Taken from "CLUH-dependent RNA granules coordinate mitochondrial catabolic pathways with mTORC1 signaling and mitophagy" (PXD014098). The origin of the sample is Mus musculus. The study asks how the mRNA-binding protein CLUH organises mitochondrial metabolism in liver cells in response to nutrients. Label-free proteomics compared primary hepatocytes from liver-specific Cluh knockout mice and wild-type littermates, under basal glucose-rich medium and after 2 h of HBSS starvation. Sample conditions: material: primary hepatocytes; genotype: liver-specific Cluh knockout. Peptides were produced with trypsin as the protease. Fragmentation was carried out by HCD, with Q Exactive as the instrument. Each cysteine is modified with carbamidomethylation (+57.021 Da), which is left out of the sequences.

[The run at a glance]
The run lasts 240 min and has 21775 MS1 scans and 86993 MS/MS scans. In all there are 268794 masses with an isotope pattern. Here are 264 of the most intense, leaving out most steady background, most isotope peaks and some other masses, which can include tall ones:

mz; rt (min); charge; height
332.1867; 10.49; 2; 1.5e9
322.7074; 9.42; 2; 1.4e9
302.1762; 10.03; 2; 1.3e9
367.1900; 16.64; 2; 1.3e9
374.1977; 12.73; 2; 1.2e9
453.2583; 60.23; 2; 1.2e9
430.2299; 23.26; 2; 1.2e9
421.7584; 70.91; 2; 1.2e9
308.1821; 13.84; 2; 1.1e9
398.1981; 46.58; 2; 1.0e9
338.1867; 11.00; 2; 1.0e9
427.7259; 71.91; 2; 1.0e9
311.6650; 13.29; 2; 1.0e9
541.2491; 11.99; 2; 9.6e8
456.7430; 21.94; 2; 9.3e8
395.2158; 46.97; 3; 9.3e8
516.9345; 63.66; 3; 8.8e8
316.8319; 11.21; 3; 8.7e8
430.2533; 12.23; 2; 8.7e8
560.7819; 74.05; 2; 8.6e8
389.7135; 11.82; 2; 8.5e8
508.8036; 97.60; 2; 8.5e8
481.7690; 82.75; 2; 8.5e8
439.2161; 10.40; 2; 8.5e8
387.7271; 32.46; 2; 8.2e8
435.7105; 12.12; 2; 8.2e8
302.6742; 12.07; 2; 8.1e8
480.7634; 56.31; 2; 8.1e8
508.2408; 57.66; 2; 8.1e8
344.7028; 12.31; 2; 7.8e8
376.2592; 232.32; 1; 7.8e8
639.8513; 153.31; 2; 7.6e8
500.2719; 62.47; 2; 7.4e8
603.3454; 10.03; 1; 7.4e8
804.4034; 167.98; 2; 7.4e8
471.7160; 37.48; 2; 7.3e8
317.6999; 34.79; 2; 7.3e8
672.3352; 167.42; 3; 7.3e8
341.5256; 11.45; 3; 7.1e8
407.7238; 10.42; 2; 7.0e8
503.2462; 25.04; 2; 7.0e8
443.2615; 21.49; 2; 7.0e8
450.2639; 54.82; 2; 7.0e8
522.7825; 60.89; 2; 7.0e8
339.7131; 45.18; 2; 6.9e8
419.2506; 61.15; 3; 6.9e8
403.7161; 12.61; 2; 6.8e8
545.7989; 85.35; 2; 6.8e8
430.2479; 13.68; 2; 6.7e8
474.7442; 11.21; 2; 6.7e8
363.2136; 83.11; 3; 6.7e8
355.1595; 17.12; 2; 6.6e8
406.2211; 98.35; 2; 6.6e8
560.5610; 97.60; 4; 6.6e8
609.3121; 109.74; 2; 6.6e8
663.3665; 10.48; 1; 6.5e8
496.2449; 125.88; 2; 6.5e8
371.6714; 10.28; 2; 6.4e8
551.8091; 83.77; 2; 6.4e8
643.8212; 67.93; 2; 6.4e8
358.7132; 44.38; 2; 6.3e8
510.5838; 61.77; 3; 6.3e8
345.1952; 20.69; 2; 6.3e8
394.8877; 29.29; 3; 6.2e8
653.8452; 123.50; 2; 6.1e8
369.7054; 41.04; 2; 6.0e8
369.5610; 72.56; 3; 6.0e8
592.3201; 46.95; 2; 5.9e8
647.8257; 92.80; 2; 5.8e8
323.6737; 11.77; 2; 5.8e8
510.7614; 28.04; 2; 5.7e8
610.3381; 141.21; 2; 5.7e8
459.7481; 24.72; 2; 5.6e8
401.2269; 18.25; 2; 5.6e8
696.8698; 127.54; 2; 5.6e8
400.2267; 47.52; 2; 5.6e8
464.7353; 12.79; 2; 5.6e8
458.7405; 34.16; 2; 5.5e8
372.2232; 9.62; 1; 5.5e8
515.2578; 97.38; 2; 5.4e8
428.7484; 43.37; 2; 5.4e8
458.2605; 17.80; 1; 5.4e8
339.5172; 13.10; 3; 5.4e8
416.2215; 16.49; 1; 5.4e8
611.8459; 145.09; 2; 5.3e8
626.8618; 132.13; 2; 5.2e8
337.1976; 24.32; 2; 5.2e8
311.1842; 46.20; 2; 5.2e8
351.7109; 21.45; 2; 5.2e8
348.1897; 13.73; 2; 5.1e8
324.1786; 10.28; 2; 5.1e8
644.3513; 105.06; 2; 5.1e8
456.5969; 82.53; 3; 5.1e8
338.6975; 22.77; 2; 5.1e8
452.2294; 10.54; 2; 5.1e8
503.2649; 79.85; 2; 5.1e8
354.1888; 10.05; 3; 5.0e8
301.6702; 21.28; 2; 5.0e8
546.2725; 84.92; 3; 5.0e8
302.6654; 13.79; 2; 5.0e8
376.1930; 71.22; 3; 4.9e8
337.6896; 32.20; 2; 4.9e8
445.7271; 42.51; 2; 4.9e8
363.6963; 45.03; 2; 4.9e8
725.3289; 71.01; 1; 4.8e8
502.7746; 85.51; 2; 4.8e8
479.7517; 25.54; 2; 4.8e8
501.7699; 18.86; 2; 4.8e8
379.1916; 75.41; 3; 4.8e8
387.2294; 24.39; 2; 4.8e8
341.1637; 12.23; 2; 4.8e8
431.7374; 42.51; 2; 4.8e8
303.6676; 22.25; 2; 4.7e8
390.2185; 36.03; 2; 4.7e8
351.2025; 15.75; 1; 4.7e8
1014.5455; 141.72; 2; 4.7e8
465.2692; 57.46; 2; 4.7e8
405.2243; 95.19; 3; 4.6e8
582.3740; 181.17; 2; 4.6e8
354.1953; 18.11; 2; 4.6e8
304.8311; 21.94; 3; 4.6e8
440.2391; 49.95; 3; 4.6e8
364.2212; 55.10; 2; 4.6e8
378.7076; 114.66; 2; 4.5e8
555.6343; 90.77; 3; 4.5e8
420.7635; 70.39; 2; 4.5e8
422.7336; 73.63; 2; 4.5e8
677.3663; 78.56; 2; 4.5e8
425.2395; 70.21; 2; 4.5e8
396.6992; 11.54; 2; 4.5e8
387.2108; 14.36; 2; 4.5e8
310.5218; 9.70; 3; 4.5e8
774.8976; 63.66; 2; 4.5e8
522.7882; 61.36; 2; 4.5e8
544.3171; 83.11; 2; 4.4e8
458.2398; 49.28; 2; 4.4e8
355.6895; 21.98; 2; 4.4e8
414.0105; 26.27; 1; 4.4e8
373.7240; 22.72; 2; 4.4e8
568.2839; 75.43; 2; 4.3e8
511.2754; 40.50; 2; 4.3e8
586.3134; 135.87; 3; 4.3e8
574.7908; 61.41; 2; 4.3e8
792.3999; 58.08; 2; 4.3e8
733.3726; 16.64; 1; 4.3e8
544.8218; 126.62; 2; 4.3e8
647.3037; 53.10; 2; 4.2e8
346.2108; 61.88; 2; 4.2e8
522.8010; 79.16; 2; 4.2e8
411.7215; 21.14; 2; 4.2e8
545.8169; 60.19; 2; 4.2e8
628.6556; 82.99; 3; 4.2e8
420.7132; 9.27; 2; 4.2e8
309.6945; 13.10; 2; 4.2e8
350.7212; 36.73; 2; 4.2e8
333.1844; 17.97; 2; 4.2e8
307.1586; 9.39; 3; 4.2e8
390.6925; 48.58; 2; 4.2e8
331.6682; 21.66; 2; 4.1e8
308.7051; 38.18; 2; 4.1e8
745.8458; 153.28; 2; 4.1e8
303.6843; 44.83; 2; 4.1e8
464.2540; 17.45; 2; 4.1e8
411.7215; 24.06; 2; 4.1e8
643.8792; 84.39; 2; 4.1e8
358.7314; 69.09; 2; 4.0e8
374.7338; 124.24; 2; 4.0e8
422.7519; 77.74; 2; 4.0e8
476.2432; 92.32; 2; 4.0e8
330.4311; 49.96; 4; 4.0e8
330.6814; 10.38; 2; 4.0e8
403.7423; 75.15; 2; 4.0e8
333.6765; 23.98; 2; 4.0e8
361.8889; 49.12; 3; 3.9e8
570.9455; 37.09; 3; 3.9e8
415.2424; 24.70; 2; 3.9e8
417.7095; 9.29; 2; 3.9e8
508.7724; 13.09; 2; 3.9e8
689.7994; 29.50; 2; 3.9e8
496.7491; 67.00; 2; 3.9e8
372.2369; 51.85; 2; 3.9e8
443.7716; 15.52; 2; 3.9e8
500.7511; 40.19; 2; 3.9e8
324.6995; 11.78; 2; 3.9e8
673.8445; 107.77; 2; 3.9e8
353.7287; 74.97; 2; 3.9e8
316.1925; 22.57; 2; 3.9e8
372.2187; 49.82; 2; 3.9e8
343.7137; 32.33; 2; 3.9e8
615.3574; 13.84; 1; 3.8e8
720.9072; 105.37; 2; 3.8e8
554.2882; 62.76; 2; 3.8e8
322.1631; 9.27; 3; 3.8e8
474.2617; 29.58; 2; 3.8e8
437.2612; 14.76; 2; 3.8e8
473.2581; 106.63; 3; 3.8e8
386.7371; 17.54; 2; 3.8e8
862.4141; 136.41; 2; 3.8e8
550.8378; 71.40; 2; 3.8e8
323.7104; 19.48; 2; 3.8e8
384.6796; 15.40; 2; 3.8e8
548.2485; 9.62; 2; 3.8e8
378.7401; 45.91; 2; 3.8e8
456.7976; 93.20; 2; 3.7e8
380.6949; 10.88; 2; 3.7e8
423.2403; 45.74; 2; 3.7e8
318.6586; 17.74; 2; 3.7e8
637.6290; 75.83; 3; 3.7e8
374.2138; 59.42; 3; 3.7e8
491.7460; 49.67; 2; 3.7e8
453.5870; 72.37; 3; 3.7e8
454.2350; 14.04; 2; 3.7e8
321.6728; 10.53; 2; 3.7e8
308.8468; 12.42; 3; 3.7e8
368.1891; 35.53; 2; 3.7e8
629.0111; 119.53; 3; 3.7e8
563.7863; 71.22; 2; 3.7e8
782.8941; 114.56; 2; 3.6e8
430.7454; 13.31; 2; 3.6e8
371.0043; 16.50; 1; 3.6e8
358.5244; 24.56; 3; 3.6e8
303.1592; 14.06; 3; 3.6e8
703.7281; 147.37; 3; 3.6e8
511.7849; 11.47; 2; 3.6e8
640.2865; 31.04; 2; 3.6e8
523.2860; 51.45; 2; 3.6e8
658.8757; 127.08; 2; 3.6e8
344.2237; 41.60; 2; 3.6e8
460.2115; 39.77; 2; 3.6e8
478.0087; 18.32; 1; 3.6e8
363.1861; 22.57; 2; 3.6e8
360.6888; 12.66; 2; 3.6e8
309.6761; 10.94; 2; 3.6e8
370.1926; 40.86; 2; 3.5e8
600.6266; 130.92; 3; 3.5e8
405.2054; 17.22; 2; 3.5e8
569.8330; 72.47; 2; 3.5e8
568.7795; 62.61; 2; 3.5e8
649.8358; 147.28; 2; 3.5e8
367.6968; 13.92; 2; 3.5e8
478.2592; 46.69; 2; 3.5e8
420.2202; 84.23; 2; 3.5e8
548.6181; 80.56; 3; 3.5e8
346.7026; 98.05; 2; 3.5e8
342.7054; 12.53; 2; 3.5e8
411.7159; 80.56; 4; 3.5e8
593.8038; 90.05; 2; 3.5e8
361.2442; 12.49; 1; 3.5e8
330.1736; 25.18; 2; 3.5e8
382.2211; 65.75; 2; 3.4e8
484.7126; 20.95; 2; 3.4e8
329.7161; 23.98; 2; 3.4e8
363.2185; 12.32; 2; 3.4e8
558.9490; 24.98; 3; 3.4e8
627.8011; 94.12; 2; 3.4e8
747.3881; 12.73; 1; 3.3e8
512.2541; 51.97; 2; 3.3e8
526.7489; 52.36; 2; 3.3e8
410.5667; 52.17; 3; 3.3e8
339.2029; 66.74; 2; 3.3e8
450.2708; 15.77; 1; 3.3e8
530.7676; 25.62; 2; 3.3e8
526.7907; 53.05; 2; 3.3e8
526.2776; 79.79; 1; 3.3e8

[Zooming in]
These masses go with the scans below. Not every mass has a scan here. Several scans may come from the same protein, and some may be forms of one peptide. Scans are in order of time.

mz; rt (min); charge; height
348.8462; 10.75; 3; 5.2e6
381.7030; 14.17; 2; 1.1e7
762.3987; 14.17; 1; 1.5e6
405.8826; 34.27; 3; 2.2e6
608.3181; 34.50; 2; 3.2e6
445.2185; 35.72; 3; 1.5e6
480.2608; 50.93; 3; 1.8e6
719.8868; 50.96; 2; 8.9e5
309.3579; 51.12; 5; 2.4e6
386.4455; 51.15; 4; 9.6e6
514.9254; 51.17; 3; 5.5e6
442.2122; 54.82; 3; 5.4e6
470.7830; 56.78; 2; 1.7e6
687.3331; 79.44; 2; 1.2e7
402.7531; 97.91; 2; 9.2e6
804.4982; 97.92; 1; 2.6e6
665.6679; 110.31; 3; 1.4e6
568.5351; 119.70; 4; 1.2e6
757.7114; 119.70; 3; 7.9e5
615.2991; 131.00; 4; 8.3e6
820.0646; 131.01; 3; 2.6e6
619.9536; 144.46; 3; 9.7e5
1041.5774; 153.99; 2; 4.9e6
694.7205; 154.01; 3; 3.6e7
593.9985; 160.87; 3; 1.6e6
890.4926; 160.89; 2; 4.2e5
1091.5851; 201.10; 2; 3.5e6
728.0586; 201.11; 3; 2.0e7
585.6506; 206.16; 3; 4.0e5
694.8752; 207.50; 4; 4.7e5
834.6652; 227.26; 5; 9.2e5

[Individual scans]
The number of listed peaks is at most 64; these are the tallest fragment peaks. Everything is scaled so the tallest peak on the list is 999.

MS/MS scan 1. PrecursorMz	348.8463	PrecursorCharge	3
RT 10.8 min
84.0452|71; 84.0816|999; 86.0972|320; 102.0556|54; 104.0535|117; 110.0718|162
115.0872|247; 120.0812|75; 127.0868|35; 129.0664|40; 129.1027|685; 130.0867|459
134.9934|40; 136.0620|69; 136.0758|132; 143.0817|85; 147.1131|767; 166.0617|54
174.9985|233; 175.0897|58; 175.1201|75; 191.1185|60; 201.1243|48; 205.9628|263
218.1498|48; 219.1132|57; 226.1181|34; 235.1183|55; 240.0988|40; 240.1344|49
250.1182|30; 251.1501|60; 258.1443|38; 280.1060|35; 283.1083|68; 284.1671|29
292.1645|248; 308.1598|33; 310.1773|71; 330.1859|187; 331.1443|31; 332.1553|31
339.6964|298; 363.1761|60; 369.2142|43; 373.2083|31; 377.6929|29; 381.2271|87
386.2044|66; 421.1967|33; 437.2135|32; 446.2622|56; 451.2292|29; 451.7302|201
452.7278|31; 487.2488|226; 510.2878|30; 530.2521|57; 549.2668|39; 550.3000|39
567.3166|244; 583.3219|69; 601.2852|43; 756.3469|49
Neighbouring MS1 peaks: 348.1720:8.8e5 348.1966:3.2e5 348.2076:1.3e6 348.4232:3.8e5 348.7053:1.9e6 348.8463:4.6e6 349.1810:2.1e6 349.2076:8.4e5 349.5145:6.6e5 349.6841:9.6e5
Top hit: AAMQRNPEK
Reliability: 99%
Source protein: S-adenosyl-L-methionine-dependent tRNA 4-demethylwyosine synthase TYW1 (Tyw1, Q8BJM7)
Explained peaks: imm(E-H2O) at 84.0452; imm(K-NH3) at 84.0816; imm(E) at 102.0556; imm(M) at 104.0535; a(2) at 115.0872; y(1)-H2O at 129.1027; y(1)-NH3 at 130.0867; b(2) at 143.0817; y(1) at 147.1131; y(2)-H2O at 258.1443; int. AMQ at 331.1443; y(3) at 373.2083; y(6)-NH3²⁺ at 377.6929; y(7)²⁺ at 451.7302; y(4) at 487.2488; int. MQRN at 530.2521

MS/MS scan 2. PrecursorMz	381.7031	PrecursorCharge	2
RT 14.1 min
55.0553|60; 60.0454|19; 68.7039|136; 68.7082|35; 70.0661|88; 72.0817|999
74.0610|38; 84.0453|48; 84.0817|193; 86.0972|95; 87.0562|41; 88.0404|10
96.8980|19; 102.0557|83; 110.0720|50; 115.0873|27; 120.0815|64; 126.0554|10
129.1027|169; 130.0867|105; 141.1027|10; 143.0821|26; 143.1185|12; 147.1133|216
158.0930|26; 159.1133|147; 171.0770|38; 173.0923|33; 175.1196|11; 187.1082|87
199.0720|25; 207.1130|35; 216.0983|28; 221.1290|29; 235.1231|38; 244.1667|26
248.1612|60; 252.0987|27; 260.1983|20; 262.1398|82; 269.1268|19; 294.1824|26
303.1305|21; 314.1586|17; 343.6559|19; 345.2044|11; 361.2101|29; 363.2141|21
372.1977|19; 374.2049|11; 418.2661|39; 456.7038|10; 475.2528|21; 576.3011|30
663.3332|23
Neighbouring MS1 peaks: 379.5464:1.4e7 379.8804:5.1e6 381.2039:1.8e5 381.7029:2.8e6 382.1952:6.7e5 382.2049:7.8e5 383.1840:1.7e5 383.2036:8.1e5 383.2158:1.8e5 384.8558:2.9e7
Top hit: VSTNVDK
Reliability: 99%
Source protein: S-adenosyl-L-methionine-dependent tRNA 4-demethylwyosine synthase TYW1 (Tyw1, Q8BJM7)
Explained peaks: imm(S) at 60.0454; imm(V) at 72.0817; imm(T) at 74.0610; imm(K-NH3) at 84.0817; imm(N) at 87.0562; imm(D) at 88.0404; y(1)-H2O at 129.1027; y(1)-NH3 at 130.0867; y(1) at 147.1133; a(2) at 159.1133; b(2) at 187.1082; int. TN at 216.0983; y(2) at 262.1398; int. STN at 303.1305; y(3) at 361.2101; y(4) at 475.2528; y(5) at 576.3011; y(6) at 663.3332

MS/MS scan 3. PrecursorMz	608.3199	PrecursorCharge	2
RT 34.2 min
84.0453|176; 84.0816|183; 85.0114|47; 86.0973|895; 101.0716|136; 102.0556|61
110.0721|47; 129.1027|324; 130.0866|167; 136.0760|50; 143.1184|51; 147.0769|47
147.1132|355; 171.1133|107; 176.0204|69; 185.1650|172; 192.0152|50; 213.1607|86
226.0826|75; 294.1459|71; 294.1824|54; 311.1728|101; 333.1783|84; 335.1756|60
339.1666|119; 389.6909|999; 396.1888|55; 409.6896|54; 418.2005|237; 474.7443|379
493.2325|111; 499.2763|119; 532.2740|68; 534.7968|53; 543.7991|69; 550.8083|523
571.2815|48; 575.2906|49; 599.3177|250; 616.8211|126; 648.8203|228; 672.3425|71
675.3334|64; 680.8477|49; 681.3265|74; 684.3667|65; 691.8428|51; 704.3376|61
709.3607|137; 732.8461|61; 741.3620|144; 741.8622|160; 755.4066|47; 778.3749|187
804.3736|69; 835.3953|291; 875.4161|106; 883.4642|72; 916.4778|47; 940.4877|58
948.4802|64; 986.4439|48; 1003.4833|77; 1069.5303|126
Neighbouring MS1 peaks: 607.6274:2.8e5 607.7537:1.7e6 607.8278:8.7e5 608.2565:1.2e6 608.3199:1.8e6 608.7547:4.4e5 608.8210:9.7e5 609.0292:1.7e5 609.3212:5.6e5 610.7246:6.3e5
Top hit: DGERIIAQGEK
Reliability: 99%
Source protein: cAMP-dependent protein kinase type II-alpha regulatory subunit (Prkar2a, P12367)
Explained peaks: imm(E-H2O) at 84.0453; imm(K-NH3) at 84.0816; imm(L/I) at 86.0973; imm(Q) at 101.0716; imm(E) at 102.0556; y(1)-H2O at 129.1027; y(1)-NH3 at 130.0866; y(1) at 147.1132; y(3) at 333.1783; y(5) at 532.2740; y(10)²⁺ at 550.8083; b(5) at 571.2815; prec-H2O²⁺ at 599.3177; b(6) at 684.3667; b(7) at 755.4066; b(8) at 883.4642; b(9) at 940.4877; b(10) at 1069.5303

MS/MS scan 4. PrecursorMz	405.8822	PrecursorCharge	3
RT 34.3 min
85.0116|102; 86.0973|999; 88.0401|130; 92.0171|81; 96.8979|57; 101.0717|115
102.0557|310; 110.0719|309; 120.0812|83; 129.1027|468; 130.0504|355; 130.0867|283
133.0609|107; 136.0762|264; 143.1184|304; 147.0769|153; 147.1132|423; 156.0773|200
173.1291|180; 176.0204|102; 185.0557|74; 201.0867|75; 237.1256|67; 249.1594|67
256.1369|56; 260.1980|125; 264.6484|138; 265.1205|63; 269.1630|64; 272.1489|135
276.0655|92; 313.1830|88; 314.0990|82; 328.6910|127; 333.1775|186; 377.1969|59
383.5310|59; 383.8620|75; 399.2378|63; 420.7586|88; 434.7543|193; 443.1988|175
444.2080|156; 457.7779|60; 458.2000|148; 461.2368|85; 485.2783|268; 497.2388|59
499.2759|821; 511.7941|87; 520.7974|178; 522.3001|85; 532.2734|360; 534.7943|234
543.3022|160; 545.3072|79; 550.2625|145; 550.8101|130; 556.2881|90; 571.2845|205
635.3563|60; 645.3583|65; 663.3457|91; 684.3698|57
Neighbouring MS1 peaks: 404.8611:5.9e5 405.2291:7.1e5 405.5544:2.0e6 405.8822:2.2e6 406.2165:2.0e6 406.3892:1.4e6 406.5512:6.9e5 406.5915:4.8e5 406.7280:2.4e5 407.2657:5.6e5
Same neutral mass as scan 3, at another charge and at about the same time. Shared peaks include scan 3's b(5), b(6), y(1), y(3), y(5) and y(10)²⁺.
Top hit: DGERIIAQGEK
Reliability: 99%
Source protein: cAMP-dependent protein kinase type II-alpha regulatory subunit (Prkar2a, P12367)
Explained peaks: imm(L/I) at 86.0973; a(1) at 88.0401; imm(Q) at 101.0717; imm(E) at 102.0557; y(1)-H2O at 129.1027; y(1)-NH3 at 130.0867; y(1) at 147.1132; y(3) at 333.1775; int. ERI at 399.2378; y(4)-NH3 at 444.2080; y(8)²⁺ at 457.7779; b(4) at 458.2000; y(4) at 461.2368; y(9)²⁺ at 522.3001; y(5) at 532.2734; y(10)²⁺ at 550.8101; b(5) at 571.2845; y(6) at 645.3583; b(6) at 684.3698

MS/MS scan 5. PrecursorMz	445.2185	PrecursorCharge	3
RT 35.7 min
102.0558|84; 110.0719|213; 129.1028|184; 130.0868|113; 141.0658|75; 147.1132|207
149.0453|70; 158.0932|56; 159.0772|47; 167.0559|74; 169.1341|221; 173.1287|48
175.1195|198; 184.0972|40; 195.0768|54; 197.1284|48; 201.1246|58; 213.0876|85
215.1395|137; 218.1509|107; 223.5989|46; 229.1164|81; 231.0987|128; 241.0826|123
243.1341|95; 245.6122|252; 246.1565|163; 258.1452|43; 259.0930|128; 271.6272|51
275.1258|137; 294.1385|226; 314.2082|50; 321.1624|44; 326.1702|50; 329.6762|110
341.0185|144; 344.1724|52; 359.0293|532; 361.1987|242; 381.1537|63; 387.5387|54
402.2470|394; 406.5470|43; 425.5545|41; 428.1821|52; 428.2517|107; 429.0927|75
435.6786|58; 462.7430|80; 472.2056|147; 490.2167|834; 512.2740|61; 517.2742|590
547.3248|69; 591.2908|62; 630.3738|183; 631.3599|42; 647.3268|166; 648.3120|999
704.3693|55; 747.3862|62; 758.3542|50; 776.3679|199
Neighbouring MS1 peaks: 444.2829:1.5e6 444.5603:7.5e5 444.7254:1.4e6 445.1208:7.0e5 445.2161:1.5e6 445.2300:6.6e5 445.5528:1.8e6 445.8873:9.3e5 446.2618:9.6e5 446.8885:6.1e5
Top hit: HHTNPVGTEWR
Reliability: 99%
Source protein: S-adenosyl-L-methionine-dependent tRNA 4-demethylwyosine synthase TYW1 (Tyw1, Q8BJM7)
Explained peaks: imm(E) at 102.0558; imm(H) at 110.0719; y(1)-NH3 at 158.0932; y(1) at 175.1195; b(4)²⁺ at 245.6122; int. VGT at 258.1452; b(2) at 275.1258; b(5)²⁺ at 294.1385; y(2)-NH3 at 344.1724; y(2) at 361.1987; b(4)-H2O at 472.2056; b(4) at 490.2167; y(4) at 591.2908; y(5) at 648.3120; y(6) at 747.3862

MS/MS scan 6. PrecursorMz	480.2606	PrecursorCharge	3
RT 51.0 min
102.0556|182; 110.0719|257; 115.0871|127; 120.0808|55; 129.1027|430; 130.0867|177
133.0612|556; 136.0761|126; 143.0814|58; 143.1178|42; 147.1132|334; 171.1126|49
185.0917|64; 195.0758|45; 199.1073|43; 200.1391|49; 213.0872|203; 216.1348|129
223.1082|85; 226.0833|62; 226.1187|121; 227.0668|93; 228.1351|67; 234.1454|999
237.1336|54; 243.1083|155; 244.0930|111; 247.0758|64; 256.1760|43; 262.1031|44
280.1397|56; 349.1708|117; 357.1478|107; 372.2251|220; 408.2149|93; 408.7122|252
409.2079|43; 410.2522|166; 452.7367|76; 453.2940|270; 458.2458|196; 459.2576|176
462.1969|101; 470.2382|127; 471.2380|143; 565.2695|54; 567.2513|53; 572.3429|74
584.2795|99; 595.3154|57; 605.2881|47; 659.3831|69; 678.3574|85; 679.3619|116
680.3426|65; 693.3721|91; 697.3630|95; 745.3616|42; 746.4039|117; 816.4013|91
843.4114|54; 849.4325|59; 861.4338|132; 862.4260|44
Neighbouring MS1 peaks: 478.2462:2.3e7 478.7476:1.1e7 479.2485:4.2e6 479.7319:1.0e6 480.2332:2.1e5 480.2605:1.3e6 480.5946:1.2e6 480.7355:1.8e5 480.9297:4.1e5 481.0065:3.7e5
Top hit: RVPGAPDSSLSPQK
Reliability: 99%
Source protein: S-adenosyl-L-methionine-dependent tRNA 4-demethylwyosine synthase TYW1 (Tyw1, Q8BJM7)
Explained peaks: b(2)-NH3²⁺ at 120.0808; y(1)-H2O at 129.1027; y(1)-NH3 at 130.0867; y(1) at 147.1132; int. PGA at 226.1187; b(2) at 256.1760; y(3) at 372.2251; b(4) at 410.2522; y(4) at 459.2576; y(9)-NH3²⁺ at 471.2380; y(5) at 572.3429; b(7) at 693.3721; y(7) at 746.4039; y(8) at 861.4338

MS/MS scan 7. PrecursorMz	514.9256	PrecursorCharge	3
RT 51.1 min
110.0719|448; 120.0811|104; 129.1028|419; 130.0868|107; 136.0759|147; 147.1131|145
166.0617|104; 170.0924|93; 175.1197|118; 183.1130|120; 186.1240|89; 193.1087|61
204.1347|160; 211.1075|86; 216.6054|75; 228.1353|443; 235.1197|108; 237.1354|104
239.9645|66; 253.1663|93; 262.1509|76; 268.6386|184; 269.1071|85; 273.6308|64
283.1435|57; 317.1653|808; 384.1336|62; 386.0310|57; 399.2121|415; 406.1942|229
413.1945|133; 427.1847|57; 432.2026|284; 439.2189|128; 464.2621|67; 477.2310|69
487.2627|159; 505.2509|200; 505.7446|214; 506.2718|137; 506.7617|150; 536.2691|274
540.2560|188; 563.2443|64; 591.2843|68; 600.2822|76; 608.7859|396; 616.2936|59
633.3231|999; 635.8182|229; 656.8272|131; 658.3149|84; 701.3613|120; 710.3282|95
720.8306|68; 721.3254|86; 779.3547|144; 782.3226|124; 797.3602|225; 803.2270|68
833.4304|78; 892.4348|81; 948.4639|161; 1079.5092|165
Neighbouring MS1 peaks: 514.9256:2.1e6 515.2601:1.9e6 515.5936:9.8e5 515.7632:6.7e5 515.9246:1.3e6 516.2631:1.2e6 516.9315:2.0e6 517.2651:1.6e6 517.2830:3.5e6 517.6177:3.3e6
Top hit: LNVHMDSIPHHRS
Reliability: 99%
Source protein: Thioredoxin reductase-like selenoprotein T (Selenot, P62342)
Explained peaks: imm(H) at 110.0719; b(2)-NH3 at 211.1075; b(2) at 228.1353; int. PH at 235.1197; int. VH at 237.1354; y(2) at 262.1509; y(4)²⁺ at 268.6386; int. HM at 269.1071; y(5)²⁺ at 317.1653; int. HMD at 384.1336; y(3) at 399.2121; y(10)³⁺ at 406.1942; y(11)³⁺ at 439.2189; b(4) at 464.2621; y(12)³⁺ at 477.2310; y(4) at 536.2691; y(9)²⁺ at 540.2560; y(10)²⁺ at 608.7859; y(5)-NH3 at 616.2936; y(5) at 633.3231; y(11)²⁺ at 658.3149; b(6) at 710.3282; b(7)-H2O at 779.3547; b(7) at 797.3602; y(7) at 833.4304; b(8)-H2O at 892.4348; y(8) at 948.4639; y(9) at 1079.5092

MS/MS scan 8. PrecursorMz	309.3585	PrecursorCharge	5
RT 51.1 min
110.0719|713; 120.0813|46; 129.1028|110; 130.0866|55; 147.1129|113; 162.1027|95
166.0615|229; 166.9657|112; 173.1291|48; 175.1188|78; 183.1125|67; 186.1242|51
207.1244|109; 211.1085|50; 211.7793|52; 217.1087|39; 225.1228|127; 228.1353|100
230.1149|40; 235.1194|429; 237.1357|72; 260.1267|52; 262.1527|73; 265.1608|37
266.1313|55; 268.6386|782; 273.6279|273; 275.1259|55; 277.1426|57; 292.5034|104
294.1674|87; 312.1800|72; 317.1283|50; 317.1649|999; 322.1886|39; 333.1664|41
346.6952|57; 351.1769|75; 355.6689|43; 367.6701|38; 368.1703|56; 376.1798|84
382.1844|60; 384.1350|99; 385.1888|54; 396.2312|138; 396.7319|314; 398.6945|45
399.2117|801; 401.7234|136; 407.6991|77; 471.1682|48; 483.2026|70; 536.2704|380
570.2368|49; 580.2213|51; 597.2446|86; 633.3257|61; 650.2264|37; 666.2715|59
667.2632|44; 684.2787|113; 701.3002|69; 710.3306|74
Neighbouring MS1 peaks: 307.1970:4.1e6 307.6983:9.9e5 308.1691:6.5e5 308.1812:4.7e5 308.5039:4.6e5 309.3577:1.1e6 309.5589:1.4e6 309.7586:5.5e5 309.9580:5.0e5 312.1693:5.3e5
The same neutral mass as scan 7, in a different charge state and at about the same time. The peaks in common include scan 7's b(2), b(6), y(2), y(3), y(4), y(4)²⁺, y(5) and y(5)²⁺.
Top hit: LNVHMDSIPHHRS
Reliability: 99%
Source protein: Thioredoxin reductase-like selenoprotein T (Selenot, P62342)
Explained peaks: imm(H) at 110.0719; int. PH-CO at 207.1244; b(2)-NH3 at 211.1085; y(5)³⁺ at 211.7793; b(2) at 228.1353; int. PH at 235.1194; int. VH at 237.1357; y(4)-NH3²⁺ at 260.1267; y(2) at 262.1527; y(4)²⁺ at 268.6386; int. HH at 275.1259; int. HR at 294.1674; y(5)²⁺ at 317.1649; int. NVH at 351.1769; b(6)²⁺ at 355.6689; int. HMD at 384.1350; y(3) at 399.2117; int. HMDS at 471.1682; int. VHMD at 483.2026; y(4) at 536.2704; y(5) at 633.3257; b(6) at 710.3306

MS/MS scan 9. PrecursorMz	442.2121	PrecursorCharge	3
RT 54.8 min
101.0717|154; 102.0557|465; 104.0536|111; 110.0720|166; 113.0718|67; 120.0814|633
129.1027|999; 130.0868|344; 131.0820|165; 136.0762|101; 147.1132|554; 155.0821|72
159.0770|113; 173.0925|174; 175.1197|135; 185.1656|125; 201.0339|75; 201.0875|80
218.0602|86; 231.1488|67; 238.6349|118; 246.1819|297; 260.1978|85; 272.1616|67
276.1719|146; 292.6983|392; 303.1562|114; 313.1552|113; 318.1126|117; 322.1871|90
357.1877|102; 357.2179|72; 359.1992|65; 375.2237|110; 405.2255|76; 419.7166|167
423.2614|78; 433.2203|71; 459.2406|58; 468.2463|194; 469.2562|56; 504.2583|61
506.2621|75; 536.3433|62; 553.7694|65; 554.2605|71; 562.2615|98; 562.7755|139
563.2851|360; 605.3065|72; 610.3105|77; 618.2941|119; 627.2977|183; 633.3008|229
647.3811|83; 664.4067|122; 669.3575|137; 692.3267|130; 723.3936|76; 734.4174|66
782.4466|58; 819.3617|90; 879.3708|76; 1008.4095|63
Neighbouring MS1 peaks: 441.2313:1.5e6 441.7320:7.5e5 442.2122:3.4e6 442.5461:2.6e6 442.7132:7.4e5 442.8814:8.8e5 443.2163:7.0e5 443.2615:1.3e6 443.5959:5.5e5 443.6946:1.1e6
Top hit: AERFEEGMEVK
Reliability: 99%
Source protein: S-adenosyl-L-methionine-dependent tRNA 4-demethylwyosine synthase TYW1 (Tyw1, Q8BJM7)
Explained peaks: imm(E) at 102.0557; imm(M) at 104.0536; imm(F) at 120.0814; y(1)-H2O at 129.1027; y(1)-NH3 at 130.0868; y(1) at 147.1132; a(2) at 173.0925; b(2) at 201.0875; y(2) at 246.1819; int. EGM at 318.1126; b(3) at 357.1877; y(3)-H2O at 357.2179; y(3) at 375.2237; int. ERF at 433.2203; b(4) at 504.2583; y(4) at 506.2621; y(9)-H2O²⁺ at 553.7694; y(9)-NH3²⁺ at 554.2605; int. ERFE at 562.2615; y(9)²⁺ at 562.7755; y(5) at 563.2851; a(5) at 605.3065; y(10)-H2O²⁺ at 618.2941; y(10)²⁺ at 627.2977; b(5) at 633.3008; y(6) at 692.3267; b(7) at 819.3617

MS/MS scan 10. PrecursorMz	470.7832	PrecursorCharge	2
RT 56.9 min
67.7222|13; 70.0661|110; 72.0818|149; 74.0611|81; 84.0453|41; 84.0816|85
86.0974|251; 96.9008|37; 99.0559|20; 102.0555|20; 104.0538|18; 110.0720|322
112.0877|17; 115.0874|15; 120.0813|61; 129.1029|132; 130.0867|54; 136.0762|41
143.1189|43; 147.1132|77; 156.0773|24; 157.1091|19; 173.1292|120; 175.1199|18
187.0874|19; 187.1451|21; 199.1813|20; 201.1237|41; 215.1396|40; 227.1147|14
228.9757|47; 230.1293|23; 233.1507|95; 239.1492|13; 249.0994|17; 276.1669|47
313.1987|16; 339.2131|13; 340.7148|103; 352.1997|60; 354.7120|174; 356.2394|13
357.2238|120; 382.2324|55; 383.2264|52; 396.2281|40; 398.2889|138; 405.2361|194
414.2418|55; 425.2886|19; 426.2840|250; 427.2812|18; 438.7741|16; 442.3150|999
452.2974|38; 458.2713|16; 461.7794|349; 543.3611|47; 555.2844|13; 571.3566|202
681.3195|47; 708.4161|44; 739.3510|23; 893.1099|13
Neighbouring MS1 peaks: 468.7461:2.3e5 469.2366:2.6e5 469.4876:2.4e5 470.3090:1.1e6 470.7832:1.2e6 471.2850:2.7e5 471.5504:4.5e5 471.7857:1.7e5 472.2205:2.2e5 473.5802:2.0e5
Top hit: SRTIIHTL
Reliability: 45%
Source protein: Large ribosomal subunit protein uL22m (Mrpl22, Q8BU88), if the peptide is right
Explained peaks: imm(T) at 74.0611; imm(L/I) at 86.0974; imm(H) at 110.0720; imm(R-NH3) at 112.0877; y(2)-H2O at 215.1396; b(2)-NH3 at 227.1147; y(2) at 233.1507; y(3)-H2O at 352.1997; b(6)²⁺ at 354.7120; b(7)-H2O²⁺ at 396.2281; b(7)²⁺ at 405.2361; b(4) at 458.2713; prec-H2O²⁺ at 461.7794; a(5) at 543.3611; b(5) at 571.3566; b(6) at 708.4161

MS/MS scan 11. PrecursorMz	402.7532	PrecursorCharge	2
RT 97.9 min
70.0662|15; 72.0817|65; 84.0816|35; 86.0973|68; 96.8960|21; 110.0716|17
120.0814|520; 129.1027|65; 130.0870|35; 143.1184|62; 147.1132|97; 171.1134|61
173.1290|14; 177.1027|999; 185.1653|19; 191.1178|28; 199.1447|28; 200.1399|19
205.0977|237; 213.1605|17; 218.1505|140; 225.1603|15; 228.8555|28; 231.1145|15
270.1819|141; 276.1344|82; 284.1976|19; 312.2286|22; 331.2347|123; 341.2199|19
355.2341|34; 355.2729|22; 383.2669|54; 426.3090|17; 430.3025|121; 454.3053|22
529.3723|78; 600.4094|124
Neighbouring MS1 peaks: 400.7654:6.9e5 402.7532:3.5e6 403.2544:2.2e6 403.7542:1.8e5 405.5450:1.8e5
Top hit: GFAVVLAK
Reliability: 99%
Source protein: S-adenosyl-L-methionine-dependent tRNA 4-demethylwyosine synthase TYW1 (Tyw1, Q8BJM7)
Explained peaks: imm(V) at 72.0817; imm(K-NH3) at 84.0816; imm(L/I) at 86.0973; imm(F) at 120.0814; y(1)-H2O at 129.1027; y(1)-NH3 at 130.0870; int. AV-CO at 143.1184; y(1) at 147.1132; int. AV at 171.1134; a(2) at 177.1027; int. VL-CO at 185.1653; int. VV at 199.1447; y(2)-H2O at 200.1399; b(2) at 205.0977; int. VL at 213.1605; y(2) at 218.1505; int. AVV at 270.1819; b(3) at 276.1344; int. VLA at 284.1976; int. VVL at 312.2286; y(3) at 331.2347; int. AVVL at 383.2669; y(4) at 430.3025; y(5) at 529.3723; y(6) at 600.4094

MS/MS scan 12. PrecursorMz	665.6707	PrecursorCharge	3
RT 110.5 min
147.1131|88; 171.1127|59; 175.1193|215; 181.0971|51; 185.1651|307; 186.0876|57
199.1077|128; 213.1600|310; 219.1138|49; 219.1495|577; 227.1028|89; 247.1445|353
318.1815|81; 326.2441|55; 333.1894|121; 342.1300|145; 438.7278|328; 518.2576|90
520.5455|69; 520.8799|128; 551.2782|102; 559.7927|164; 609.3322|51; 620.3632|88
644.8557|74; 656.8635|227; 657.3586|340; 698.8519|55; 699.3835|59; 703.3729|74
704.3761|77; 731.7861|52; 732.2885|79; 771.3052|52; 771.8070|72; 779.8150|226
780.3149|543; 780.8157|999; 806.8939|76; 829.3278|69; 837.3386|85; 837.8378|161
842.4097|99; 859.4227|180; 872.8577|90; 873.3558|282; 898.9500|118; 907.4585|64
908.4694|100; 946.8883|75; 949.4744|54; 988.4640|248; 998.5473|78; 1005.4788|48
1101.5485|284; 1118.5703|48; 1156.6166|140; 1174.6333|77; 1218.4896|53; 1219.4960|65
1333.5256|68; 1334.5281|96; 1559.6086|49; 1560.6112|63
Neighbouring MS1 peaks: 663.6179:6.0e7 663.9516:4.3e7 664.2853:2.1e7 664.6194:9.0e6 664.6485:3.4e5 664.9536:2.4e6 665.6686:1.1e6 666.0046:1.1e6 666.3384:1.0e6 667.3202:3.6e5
Top hit: no peptide assigned

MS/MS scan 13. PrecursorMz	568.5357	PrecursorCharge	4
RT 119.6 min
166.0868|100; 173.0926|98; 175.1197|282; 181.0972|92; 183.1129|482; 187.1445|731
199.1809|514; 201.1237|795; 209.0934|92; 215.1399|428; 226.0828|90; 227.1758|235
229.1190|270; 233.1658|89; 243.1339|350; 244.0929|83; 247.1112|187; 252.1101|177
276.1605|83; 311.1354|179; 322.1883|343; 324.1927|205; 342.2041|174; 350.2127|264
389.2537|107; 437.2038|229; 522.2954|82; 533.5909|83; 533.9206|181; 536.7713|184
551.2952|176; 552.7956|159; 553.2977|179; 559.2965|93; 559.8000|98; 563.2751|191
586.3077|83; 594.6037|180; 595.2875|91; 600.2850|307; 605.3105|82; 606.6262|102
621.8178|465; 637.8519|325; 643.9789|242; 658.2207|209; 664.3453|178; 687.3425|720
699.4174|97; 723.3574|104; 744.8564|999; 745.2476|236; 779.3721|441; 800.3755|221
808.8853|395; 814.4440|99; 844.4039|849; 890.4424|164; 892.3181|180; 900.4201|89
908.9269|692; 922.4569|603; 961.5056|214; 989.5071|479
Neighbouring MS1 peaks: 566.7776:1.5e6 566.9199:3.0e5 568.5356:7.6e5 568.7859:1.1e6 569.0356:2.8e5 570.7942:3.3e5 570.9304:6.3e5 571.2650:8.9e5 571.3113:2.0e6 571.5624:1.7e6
Top hit: EVLLEAQDMAVRDHNVEFR
Reliability: 99%
Source protein: Large ribosomal subunit protein uL22m (Mrpl22, Q8BU88)
Explained peaks: y(1) at 175.1197; int. LL-CO at 199.1809; a(2) at 201.1237; int. LE-CO at 215.1399; int. LL at 227.1758; b(2) at 229.1190; int. LE at 243.1339; int. QD at 244.0929; int. HN at 252.1101; y(2) at 322.1883; b(3)-H2O at 324.1927; b(3) at 342.2041; y(8)²⁺ at 536.7713; y(14)³⁺ at 563.2751; y(9)²⁺ at 586.3077; y(10)²⁺ at 621.8178; y(16)³⁺ at 643.9789; y(5) at 664.3453; y(11)²⁺ at 687.3425; y(12)²⁺ at 744.8564; y(13)-NH3²⁺ at 800.3755; y(13)²⁺ at 808.8853; y(14)²⁺ at 844.4039; y(15)-NH3²⁺ at 900.4201; y(15)²⁺ at 908.9269

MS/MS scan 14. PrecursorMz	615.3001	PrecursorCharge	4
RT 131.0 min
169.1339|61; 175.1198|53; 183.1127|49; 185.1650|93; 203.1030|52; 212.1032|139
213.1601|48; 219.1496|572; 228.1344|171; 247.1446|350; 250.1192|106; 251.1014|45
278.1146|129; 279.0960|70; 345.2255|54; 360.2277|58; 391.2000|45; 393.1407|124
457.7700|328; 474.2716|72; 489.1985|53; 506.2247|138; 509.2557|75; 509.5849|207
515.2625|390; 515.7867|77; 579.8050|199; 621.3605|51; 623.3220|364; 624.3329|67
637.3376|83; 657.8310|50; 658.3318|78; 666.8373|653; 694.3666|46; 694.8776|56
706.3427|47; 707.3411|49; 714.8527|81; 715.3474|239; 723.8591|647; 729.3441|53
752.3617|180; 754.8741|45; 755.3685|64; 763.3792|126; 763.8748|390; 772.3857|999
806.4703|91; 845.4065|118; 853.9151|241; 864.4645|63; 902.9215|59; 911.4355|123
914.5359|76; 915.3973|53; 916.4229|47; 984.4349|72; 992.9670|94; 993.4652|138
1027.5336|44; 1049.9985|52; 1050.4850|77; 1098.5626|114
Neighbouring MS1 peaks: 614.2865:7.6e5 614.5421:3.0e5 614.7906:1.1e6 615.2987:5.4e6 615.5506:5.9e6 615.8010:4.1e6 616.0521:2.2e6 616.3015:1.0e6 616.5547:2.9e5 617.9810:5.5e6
Top hit: FVINYDYPNSSEDYIHRIGR
Reliability: 99%
Source protein: Probable ATP-dependent RNA helicase DDX5 (Ddx5, Q61656)
Explained peaks: y(1) at 175.1198; int. VI-CO at 185.1650; int. PN at 212.1032; int. VI at 213.1601; a(2) at 219.1496; int. IN at 228.1344; b(2) at 247.1446; int. NY-CO at 250.1192; int. YD-CO at 251.1014; int. NY at 278.1146; int. YD at 279.0960; y(3) at 345.2255; b(3) at 360.2277; int. INY at 391.2000; int. NYD at 393.1407; y(7)²⁺ at 457.7700; b(4) at 474.2716; int. INYD at 506.2247; y(13)³⁺ at 515.2625; y(9)²⁺ at 579.8050; y(5)-NH3 at 621.3605; y(10)²⁺ at 623.3220; b(5) at 637.3376; y(11)-H2O²⁺ at 657.8310; y(11)-NH3²⁺ at 658.3318; y(11)²⁺ at 666.8373; y(12)-H2O²⁺ at 714.8527; y(12)-NH3²⁺ at 715.3474; y(12)²⁺ at 723.8591; b(6) at 752.3617; y(13)-H2O²⁺ at 763.3792; y(13)-NH3²⁺ at 763.8748; y(13)²⁺ at 772.3857; y(14)-NH3²⁺ at 845.4065; y(14)²⁺ at 853.9151; y(15)-NH3²⁺ at 902.9215; y(15)²⁺ at 911.4355; y(7) at 914.5359; y(16)²⁺ at 992.9670; y(16)²⁺+i at 993.4652

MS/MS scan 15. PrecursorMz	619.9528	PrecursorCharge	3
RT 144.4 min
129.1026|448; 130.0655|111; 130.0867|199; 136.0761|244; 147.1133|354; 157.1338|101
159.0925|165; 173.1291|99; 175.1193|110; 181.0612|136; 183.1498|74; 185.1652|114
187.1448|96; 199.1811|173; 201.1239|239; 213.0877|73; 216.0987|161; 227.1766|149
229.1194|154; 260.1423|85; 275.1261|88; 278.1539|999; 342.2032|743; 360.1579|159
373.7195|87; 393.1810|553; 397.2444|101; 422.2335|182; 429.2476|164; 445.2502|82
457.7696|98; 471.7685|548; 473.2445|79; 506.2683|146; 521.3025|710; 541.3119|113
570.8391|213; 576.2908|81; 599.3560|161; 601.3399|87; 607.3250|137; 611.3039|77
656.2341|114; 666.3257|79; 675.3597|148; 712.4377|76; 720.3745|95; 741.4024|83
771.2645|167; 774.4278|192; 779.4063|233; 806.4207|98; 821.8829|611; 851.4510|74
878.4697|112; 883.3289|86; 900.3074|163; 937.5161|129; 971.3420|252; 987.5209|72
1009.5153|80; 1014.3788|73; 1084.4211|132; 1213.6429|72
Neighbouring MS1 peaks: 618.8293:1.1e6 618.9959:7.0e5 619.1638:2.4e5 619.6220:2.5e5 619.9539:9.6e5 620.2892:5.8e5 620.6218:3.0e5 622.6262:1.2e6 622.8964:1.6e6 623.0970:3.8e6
Top hit: unidentified

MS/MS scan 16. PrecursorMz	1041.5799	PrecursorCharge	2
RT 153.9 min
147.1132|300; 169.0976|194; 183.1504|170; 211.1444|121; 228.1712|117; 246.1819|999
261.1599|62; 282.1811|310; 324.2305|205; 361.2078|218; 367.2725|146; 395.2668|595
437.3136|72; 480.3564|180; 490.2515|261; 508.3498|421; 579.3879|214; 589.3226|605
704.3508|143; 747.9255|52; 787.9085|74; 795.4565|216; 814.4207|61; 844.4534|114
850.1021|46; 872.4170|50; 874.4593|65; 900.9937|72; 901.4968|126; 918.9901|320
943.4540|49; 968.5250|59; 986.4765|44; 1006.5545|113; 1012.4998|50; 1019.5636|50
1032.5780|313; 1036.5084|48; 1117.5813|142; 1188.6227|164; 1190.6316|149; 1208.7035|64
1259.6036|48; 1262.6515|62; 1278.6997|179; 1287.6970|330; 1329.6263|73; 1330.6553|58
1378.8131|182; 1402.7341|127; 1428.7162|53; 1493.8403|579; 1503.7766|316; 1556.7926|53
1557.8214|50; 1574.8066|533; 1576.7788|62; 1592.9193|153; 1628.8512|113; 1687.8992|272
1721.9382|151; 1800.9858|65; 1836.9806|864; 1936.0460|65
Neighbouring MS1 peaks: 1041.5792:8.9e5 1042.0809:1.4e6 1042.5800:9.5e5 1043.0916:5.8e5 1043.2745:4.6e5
Top hit: APILIATDVASRGLDVEDVK
Reliability: 99%
Source protein: Probable ATP-dependent RNA helicase DDX5 (Ddx5, Q61656) (or a close relative)
Explained peaks: y(1) at 147.1132; b(2) at 169.0976; int. PI-CO at 183.1504; int. PI at 211.1444; y(2)-H2O at 228.1712; y(2) at 246.1819; b(3) at 282.1811; int. PIL at 324.2305; y(3) at 361.2078; a(4) at 367.2725; b(4) at 395.2668; int. PILI at 437.3136; a(5) at 480.3564; y(4) at 490.2515; b(5) at 508.3498; b(6) at 579.3879; y(5) at 589.3226; y(6) at 704.3508; y(15)²⁺ at 787.9085; b(8) at 795.4565; y(16)²⁺ at 844.4534; y(8) at 874.4593; y(17)²⁺ at 900.9937; y(17)²⁺+i at 901.4968; b(18)²⁺ at 918.9901; b(19)²⁺ at 968.5250; prec-H2O²⁺ at 1032.5780; y(10) at 1117.5813; y(11) at 1188.6227; b(12) at 1208.7035; y(12) at 1287.6970; b(14) at 1378.8131; y(13) at 1402.7341; b(15) at 1493.8403; y(14) at 1503.7766; y(15)-H2O at 1556.7926; y(15) at 1574.8066; b(16) at 1592.9193; y(16) at 1687.8992; b(17) at 1721.9382; y(17) at 1800.9858; b(18) at 1836.9806; b(19) at 1936.0460

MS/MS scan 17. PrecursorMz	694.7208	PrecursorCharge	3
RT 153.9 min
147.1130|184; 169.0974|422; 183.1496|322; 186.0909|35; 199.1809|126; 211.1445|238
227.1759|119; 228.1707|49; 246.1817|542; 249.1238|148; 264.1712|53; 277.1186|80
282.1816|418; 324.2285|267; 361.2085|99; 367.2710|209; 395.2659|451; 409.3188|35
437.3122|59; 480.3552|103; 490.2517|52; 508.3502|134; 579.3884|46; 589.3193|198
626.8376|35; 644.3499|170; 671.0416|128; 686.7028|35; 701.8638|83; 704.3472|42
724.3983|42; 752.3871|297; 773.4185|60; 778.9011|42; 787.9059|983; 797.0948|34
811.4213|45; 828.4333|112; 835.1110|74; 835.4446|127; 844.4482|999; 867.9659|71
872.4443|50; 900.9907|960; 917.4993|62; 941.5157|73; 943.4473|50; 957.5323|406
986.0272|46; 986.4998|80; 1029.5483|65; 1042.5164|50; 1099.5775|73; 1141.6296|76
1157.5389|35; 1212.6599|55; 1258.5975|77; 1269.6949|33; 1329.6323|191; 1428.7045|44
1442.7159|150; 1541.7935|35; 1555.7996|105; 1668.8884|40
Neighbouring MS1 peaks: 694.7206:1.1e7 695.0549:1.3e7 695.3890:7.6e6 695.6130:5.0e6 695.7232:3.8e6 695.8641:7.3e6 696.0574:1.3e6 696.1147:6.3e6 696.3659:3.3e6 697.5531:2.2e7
Same neutral mass as scan 16, in a different charge state and at about the same time. The peaks in common include scan 16's y(2), y(3), y(4), y(5), y(6), y(15)²⁺, y(16)²⁺ and y(17)²⁺.
Top hit: APILIATDVASRGLDVEDVK
Reliability: 99%
Source protein: Probable ATP-dependent RNA helicase DDX5 (Ddx5, Q61656) (or a close relative)
Explained peaks: y(1) at 147.1130; b(2) at 169.0974; int. PI-CO at 183.1496; int. IL-CO at 199.1809; int. PI at 211.1445; int. IL at 227.1759; y(2)-H2O at 228.1707; y(2) at 246.1817; b(3)-H2O at 264.1712; b(3) at 282.1816; int. PIL at 324.2285; y(3) at 361.2085; a(4) at 367.2710; b(4) at 395.2659; int. PILI at 437.3122; a(5) at 480.3552; y(4) at 490.2517; b(5) at 508.3502; b(6) at 579.3884; y(5) at 589.3193; y(12)²⁺ at 644.3499; y(19)³⁺ at 671.0416; y(13)²⁺ at 701.8638; y(6) at 704.3472; y(14)²⁺ at 752.3871; y(15)-H2O²⁺ at 778.9011; y(15)²⁺ at 787.9059; y(16)-H2O²⁺ at 835.4446; y(16)²⁺ at 844.4482; y(17)²⁺ at 900.9907; y(18)²⁺ at 957.5323; y(10)-H2O at 1099.5775

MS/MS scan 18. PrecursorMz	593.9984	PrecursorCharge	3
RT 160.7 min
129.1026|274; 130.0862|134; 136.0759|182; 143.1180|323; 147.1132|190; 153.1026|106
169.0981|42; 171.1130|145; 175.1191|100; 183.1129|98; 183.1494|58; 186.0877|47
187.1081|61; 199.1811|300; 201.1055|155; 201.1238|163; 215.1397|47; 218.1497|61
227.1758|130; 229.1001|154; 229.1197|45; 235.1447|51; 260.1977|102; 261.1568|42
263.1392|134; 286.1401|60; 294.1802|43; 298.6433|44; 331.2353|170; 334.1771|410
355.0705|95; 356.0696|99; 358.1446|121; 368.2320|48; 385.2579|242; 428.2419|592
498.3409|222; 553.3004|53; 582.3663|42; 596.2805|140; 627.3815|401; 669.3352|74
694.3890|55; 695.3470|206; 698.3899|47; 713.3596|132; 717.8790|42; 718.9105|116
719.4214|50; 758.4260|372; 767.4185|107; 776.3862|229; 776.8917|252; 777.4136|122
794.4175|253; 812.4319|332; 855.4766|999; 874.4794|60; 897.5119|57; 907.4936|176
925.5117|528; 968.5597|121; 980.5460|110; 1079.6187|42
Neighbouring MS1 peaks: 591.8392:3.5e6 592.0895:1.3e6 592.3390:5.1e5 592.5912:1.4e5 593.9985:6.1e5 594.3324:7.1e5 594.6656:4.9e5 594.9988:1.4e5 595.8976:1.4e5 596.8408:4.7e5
Top hit: EVDNRVVLPMELPIR
Reliability: 98%
Source protein: Cytochrome c oxidase subunit 2 (Mtco2, P00405)
Explained peaks: y(1) at 175.1191; int. PM-CO at 201.1055; a(2) at 201.1238; int. PM at 229.1001; b(2) at 229.1197; b(5)-H2O²⁺ at 298.6433; int. PME at 358.1446; y(3)-NH3 at 368.2320; y(3) at 385.2579; y(7)²⁺ at 428.2419; y(4) at 498.3409; b(5)-H2O at 596.2805; y(5) at 627.3815; b(6)-H2O at 695.3470; b(6) at 713.3596; y(6) at 758.4260; b(7)-H2O at 794.4175; b(7) at 812.4319; y(7) at 855.4766; a(8) at 897.5119; b(8)-H2O at 907.4936; b(8) at 925.5117; y(8) at 968.5597

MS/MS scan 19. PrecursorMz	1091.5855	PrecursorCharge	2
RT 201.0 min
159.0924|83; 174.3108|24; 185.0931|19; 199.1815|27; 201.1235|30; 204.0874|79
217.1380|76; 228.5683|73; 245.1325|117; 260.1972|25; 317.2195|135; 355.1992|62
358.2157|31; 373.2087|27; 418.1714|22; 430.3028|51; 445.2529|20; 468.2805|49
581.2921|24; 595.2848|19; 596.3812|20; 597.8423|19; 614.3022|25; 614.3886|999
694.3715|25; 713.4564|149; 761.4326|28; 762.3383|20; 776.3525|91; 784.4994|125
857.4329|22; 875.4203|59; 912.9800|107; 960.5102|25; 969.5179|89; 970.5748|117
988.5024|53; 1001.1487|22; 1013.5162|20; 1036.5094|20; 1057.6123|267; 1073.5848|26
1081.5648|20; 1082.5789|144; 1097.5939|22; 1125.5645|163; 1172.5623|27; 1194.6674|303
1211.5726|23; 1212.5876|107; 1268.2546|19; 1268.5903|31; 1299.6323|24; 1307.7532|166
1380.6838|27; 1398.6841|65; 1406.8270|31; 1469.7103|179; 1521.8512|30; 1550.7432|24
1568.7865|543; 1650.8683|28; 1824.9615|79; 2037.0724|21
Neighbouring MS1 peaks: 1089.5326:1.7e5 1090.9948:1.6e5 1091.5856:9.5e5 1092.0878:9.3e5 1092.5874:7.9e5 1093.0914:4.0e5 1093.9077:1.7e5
Top hit: MLISSEDVLHSWAVPSLGLK
Reliability: 99%
Source protein: Cytochrome c oxidase subunit 2 (Mtco2, P00405)
Explained peaks: imm(W) at 159.0924; int. PS at 185.0931; int. IS at 201.1235; a(2) at 217.1380; b(2) at 245.1325; y(2) at 260.1972; y(3) at 317.2195; int. AVPS at 355.1992; b(3) at 358.2157; y(4) at 430.3028; b(4) at 445.2529; int. PSLGL at 468.2805; y(6)-H2O at 596.3812; y(11)²⁺ at 597.8423; y(6) at 614.3886; y(7) at 713.4564; y(14)²⁺ at 761.4326; b(7) at 776.3525; y(8) at 784.4994; b(8) at 875.4203; y(17)²⁺ at 912.9800; y(18)-H2O²⁺ at 960.5102; y(18)²⁺ at 969.5179; y(9) at 970.5748; b(9) at 988.5024; y(10) at 1057.6123; prec-H2O²⁺ at 1082.5789; b(10) at 1125.5645; y(11) at 1194.6674; b(11) at 1212.5876; y(12) at 1307.7532; b(12)-H2O at 1380.6838; b(12) at 1398.6841; y(13) at 1406.8270; b(13) at 1469.7103; y(14) at 1521.8512; b(14) at 1568.7865; y(15) at 1650.8683; y(17) at 1824.9615

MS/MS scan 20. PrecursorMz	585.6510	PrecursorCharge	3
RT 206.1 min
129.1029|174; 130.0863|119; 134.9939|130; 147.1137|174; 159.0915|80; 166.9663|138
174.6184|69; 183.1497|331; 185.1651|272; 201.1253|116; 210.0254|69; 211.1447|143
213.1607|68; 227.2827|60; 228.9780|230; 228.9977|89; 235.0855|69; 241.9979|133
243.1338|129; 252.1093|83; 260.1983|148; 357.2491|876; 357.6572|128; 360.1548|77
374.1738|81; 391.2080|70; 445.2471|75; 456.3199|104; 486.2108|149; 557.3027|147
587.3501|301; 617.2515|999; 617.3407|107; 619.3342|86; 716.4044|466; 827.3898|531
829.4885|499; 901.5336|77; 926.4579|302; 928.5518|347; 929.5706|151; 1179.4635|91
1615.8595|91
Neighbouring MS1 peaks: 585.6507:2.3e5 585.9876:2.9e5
Top hit: NHSFMPIVLEMVPLK
Reliability: 99%
Source protein: Cytochrome c oxidase subunit 2 (Mtco2, P00405)
Explained peaks: y(1)-H2O at 129.1029; y(1)-NH3 at 130.0863; y(1) at 147.1137; int. PI-CO at 183.1497; int. IV-CO at 185.1651; int. PI at 211.1447; int. IV at 213.1607; b(2)-NH3 at 235.0855; int. LE at 243.1338; b(2) at 252.1093; y(2) at 260.1983; y(3) at 357.2491; b(6)²⁺ at 357.6572; int. LEM at 374.1738; y(4) at 456.3199; b(4) at 486.2108; b(5) at 617.2515; y(6) at 716.4044; b(7) at 827.3898; y(7) at 829.4885; b(8) at 926.4579; y(8) at 928.5518

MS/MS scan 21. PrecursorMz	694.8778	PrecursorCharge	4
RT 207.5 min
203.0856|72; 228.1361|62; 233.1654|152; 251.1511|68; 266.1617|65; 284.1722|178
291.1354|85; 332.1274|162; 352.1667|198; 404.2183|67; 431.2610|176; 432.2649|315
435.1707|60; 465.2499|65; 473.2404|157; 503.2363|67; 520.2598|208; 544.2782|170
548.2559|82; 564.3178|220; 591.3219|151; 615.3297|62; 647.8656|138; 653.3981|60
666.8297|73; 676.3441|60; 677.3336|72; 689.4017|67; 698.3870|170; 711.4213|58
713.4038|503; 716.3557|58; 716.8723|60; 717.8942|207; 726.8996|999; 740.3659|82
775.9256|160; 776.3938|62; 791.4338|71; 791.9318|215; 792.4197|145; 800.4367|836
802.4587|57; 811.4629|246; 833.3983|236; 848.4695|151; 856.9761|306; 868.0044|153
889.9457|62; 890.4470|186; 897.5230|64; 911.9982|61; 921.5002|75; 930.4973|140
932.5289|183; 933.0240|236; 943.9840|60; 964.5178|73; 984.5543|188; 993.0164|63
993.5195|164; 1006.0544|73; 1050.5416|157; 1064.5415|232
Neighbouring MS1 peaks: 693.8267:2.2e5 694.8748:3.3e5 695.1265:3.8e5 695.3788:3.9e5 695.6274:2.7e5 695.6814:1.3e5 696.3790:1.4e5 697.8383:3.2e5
Top hit: FGFIVIDGSGALFGTLQGNTREVLHK
Reliability: 99%
Source protein: Eukaryotic peptide chain release factor subunit 1 (Etf1, Q8BWY3)
Explained peaks: int. LH at 251.1511; y(2)-H2O at 266.1617; y(2) at 284.1722; b(3) at 352.1667; b(4) at 465.2499; b(5) at 564.3178; y(10)²⁺ at 591.3219; y(11)²⁺ at 647.8656; y(12)²⁺ at 698.3870; y(13)-H2O²⁺ at 717.8942; y(13)²⁺ at 726.8996; y(14)-H2O²⁺ at 791.4338; y(14)-NH3²⁺ at 791.9318; b(7) at 792.4197; y(14)²⁺ at 800.4367; y(15)-NH3²⁺ at 848.4695; y(15)²⁺ at 856.9761; y(17)-H2O²⁺ at 911.9982; y(18)²⁺ at 964.5178; b(10) at 993.5195; y(20)²⁺ at 1050.5416; b(11) at 1064.5415

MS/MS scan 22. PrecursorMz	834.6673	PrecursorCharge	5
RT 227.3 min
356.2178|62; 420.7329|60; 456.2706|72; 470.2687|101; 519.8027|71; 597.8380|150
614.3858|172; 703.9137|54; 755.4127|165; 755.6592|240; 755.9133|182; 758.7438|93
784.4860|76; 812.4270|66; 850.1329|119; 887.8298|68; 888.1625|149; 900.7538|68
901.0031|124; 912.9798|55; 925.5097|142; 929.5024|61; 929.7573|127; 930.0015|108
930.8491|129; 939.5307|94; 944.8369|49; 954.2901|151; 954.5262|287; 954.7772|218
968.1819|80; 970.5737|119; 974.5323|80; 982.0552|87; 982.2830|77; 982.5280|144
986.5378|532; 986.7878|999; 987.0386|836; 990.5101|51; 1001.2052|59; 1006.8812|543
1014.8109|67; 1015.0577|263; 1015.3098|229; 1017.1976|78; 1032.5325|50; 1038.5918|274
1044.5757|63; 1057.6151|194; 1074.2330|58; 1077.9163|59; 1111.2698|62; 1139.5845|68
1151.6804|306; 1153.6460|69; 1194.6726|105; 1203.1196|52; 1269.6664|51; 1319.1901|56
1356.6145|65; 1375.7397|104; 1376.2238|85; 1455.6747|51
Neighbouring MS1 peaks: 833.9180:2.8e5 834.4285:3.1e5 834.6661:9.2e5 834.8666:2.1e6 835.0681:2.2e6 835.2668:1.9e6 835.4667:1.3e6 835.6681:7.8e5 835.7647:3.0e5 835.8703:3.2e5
Against scan 19, the neutral mass is about 1987.14 Da heavier. Shared peaks include that scan's y(6), y(8), y(9), y(10), y(11), y(11)²⁺ and y(17)²⁺.
Top hit: LLEVDNRVVLPMELPIRMLISSEDVLHSWAVPSLGLK
Reliability: 90%
Source protein: Cytochrome c oxidase subunit 2 (Mtco2, P00405)
Explained peaks: b(3) at 356.2178; b(7)²⁺ at 420.7329; b(8)²⁺ at 470.2687; b(9)²⁺ at 519.8027; y(11)²⁺ at 597.8380; y(6) at 614.3858; y(13)²⁺ at 703.9137; y(8) at 784.4860; y(23)³⁺ at 850.1329; y(24)³⁺ at 887.8298; y(24)³⁺+i at 888.1625; y(17)²⁺ at 912.9798; y(25)³⁺ at 930.8491; b(8) at 939.5307; y(9) at 970.5737; y(26)³⁺ at 974.5323; y(27)³⁺ at 1006.8812; b(9) at 1038.5918; y(28)³⁺ at 1044.5757; y(10) at 1057.6151; b(10) at 1151.6804; y(11) at 1194.6726

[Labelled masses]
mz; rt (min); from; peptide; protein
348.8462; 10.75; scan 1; AAMQRNPEK; Tyw1
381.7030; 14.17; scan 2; VSTNVDK; Tyw1
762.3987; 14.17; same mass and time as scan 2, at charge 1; VSTNVDK; Tyw1
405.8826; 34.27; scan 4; DGERIIAQGEK; Prkar2a
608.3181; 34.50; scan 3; DGERIIAQGEK; Prkar2a
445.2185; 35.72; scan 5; HHTNPVGTEWR; Tyw1
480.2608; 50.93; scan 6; RVPGAPDSSLSPQK; Tyw1
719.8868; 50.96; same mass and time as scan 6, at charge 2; RVPGAPDSSLSPQK; Tyw1
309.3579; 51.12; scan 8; LNVHMDSIPHHRS; Selenot
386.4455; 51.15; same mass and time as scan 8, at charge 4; LNVHMDSIPHHRS; Selenot
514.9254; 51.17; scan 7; LNVHMDSIPHHRS; Selenot
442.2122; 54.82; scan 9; AERFEEGMEVK; Tyw1
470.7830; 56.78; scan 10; SRTIIHTL (only a guess); Mrpl22, if the peptide is right
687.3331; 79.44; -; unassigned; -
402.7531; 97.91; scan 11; GFAVVLAK; Tyw1
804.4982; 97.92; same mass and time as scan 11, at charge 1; GFAVVLAK; Tyw1
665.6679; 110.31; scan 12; unassigned; -
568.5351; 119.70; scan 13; EVLLEAQDMAVRDHNVEFR; Mrpl22
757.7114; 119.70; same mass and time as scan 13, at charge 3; EVLLEAQDMAVRDHNVEFR; Mrpl22
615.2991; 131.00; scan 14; FVINYDYPNSSEDYIHRIGR; Ddx5
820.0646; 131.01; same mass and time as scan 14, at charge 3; FVINYDYPNSSEDYIHRIGR; Ddx5
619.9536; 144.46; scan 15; unassigned; -
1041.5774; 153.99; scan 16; APILIATDVASRGLDVEDVK; Ddx5 (or a close relative)
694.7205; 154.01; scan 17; APILIATDVASRGLDVEDVK; Ddx5 (or a close relative)
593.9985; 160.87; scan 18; EVDNRVVLPMELPIR; Mtco2
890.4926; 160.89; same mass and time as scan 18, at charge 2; EVDNRVVLPMELPIR; Mtco2
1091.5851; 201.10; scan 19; MLISSEDVLHSWAVPSLGLK; Mtco2
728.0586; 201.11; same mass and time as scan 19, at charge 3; MLISSEDVLHSWAVPSLGLK; Mtco2
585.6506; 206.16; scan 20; NHSFMPIVLEMVPLK; Mtco2
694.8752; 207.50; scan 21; FGFIVIDGSGALFGTLQGNTREVLHK; Etf1
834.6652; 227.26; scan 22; LLEVDNRVVLPMELPIRMLISSEDVLHSWAVPSLGLK; Mtco2

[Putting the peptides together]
- Scans 1, 2, 5, 6, 9 and 11: 6 peptides of S-adenosyl-L-methionine-dependent tRNA 4-demethylwyosine synthase TYW1 (Tyw1, Q8BJM7). These scans cover residues 50-63, 84-91, 183-189, 327-335, 415-425 and 457-467 of its 721 residues.
- Scans 14, 16 and 17: 2 peptides of Probable ATP-dependent RNA helicase DDX5 (Ddx5, Q61656). These scans cover residues 392-431 of its 614 residues. 1 of the peptides could also come from a close relative.
- Scans 18, 19, 20 and 22: 4 peptides of Cytochrome c oxidase subunit 2 (Mtco2, P00405). These scans cover residues 135-171 and 203-217 of its 227 residues.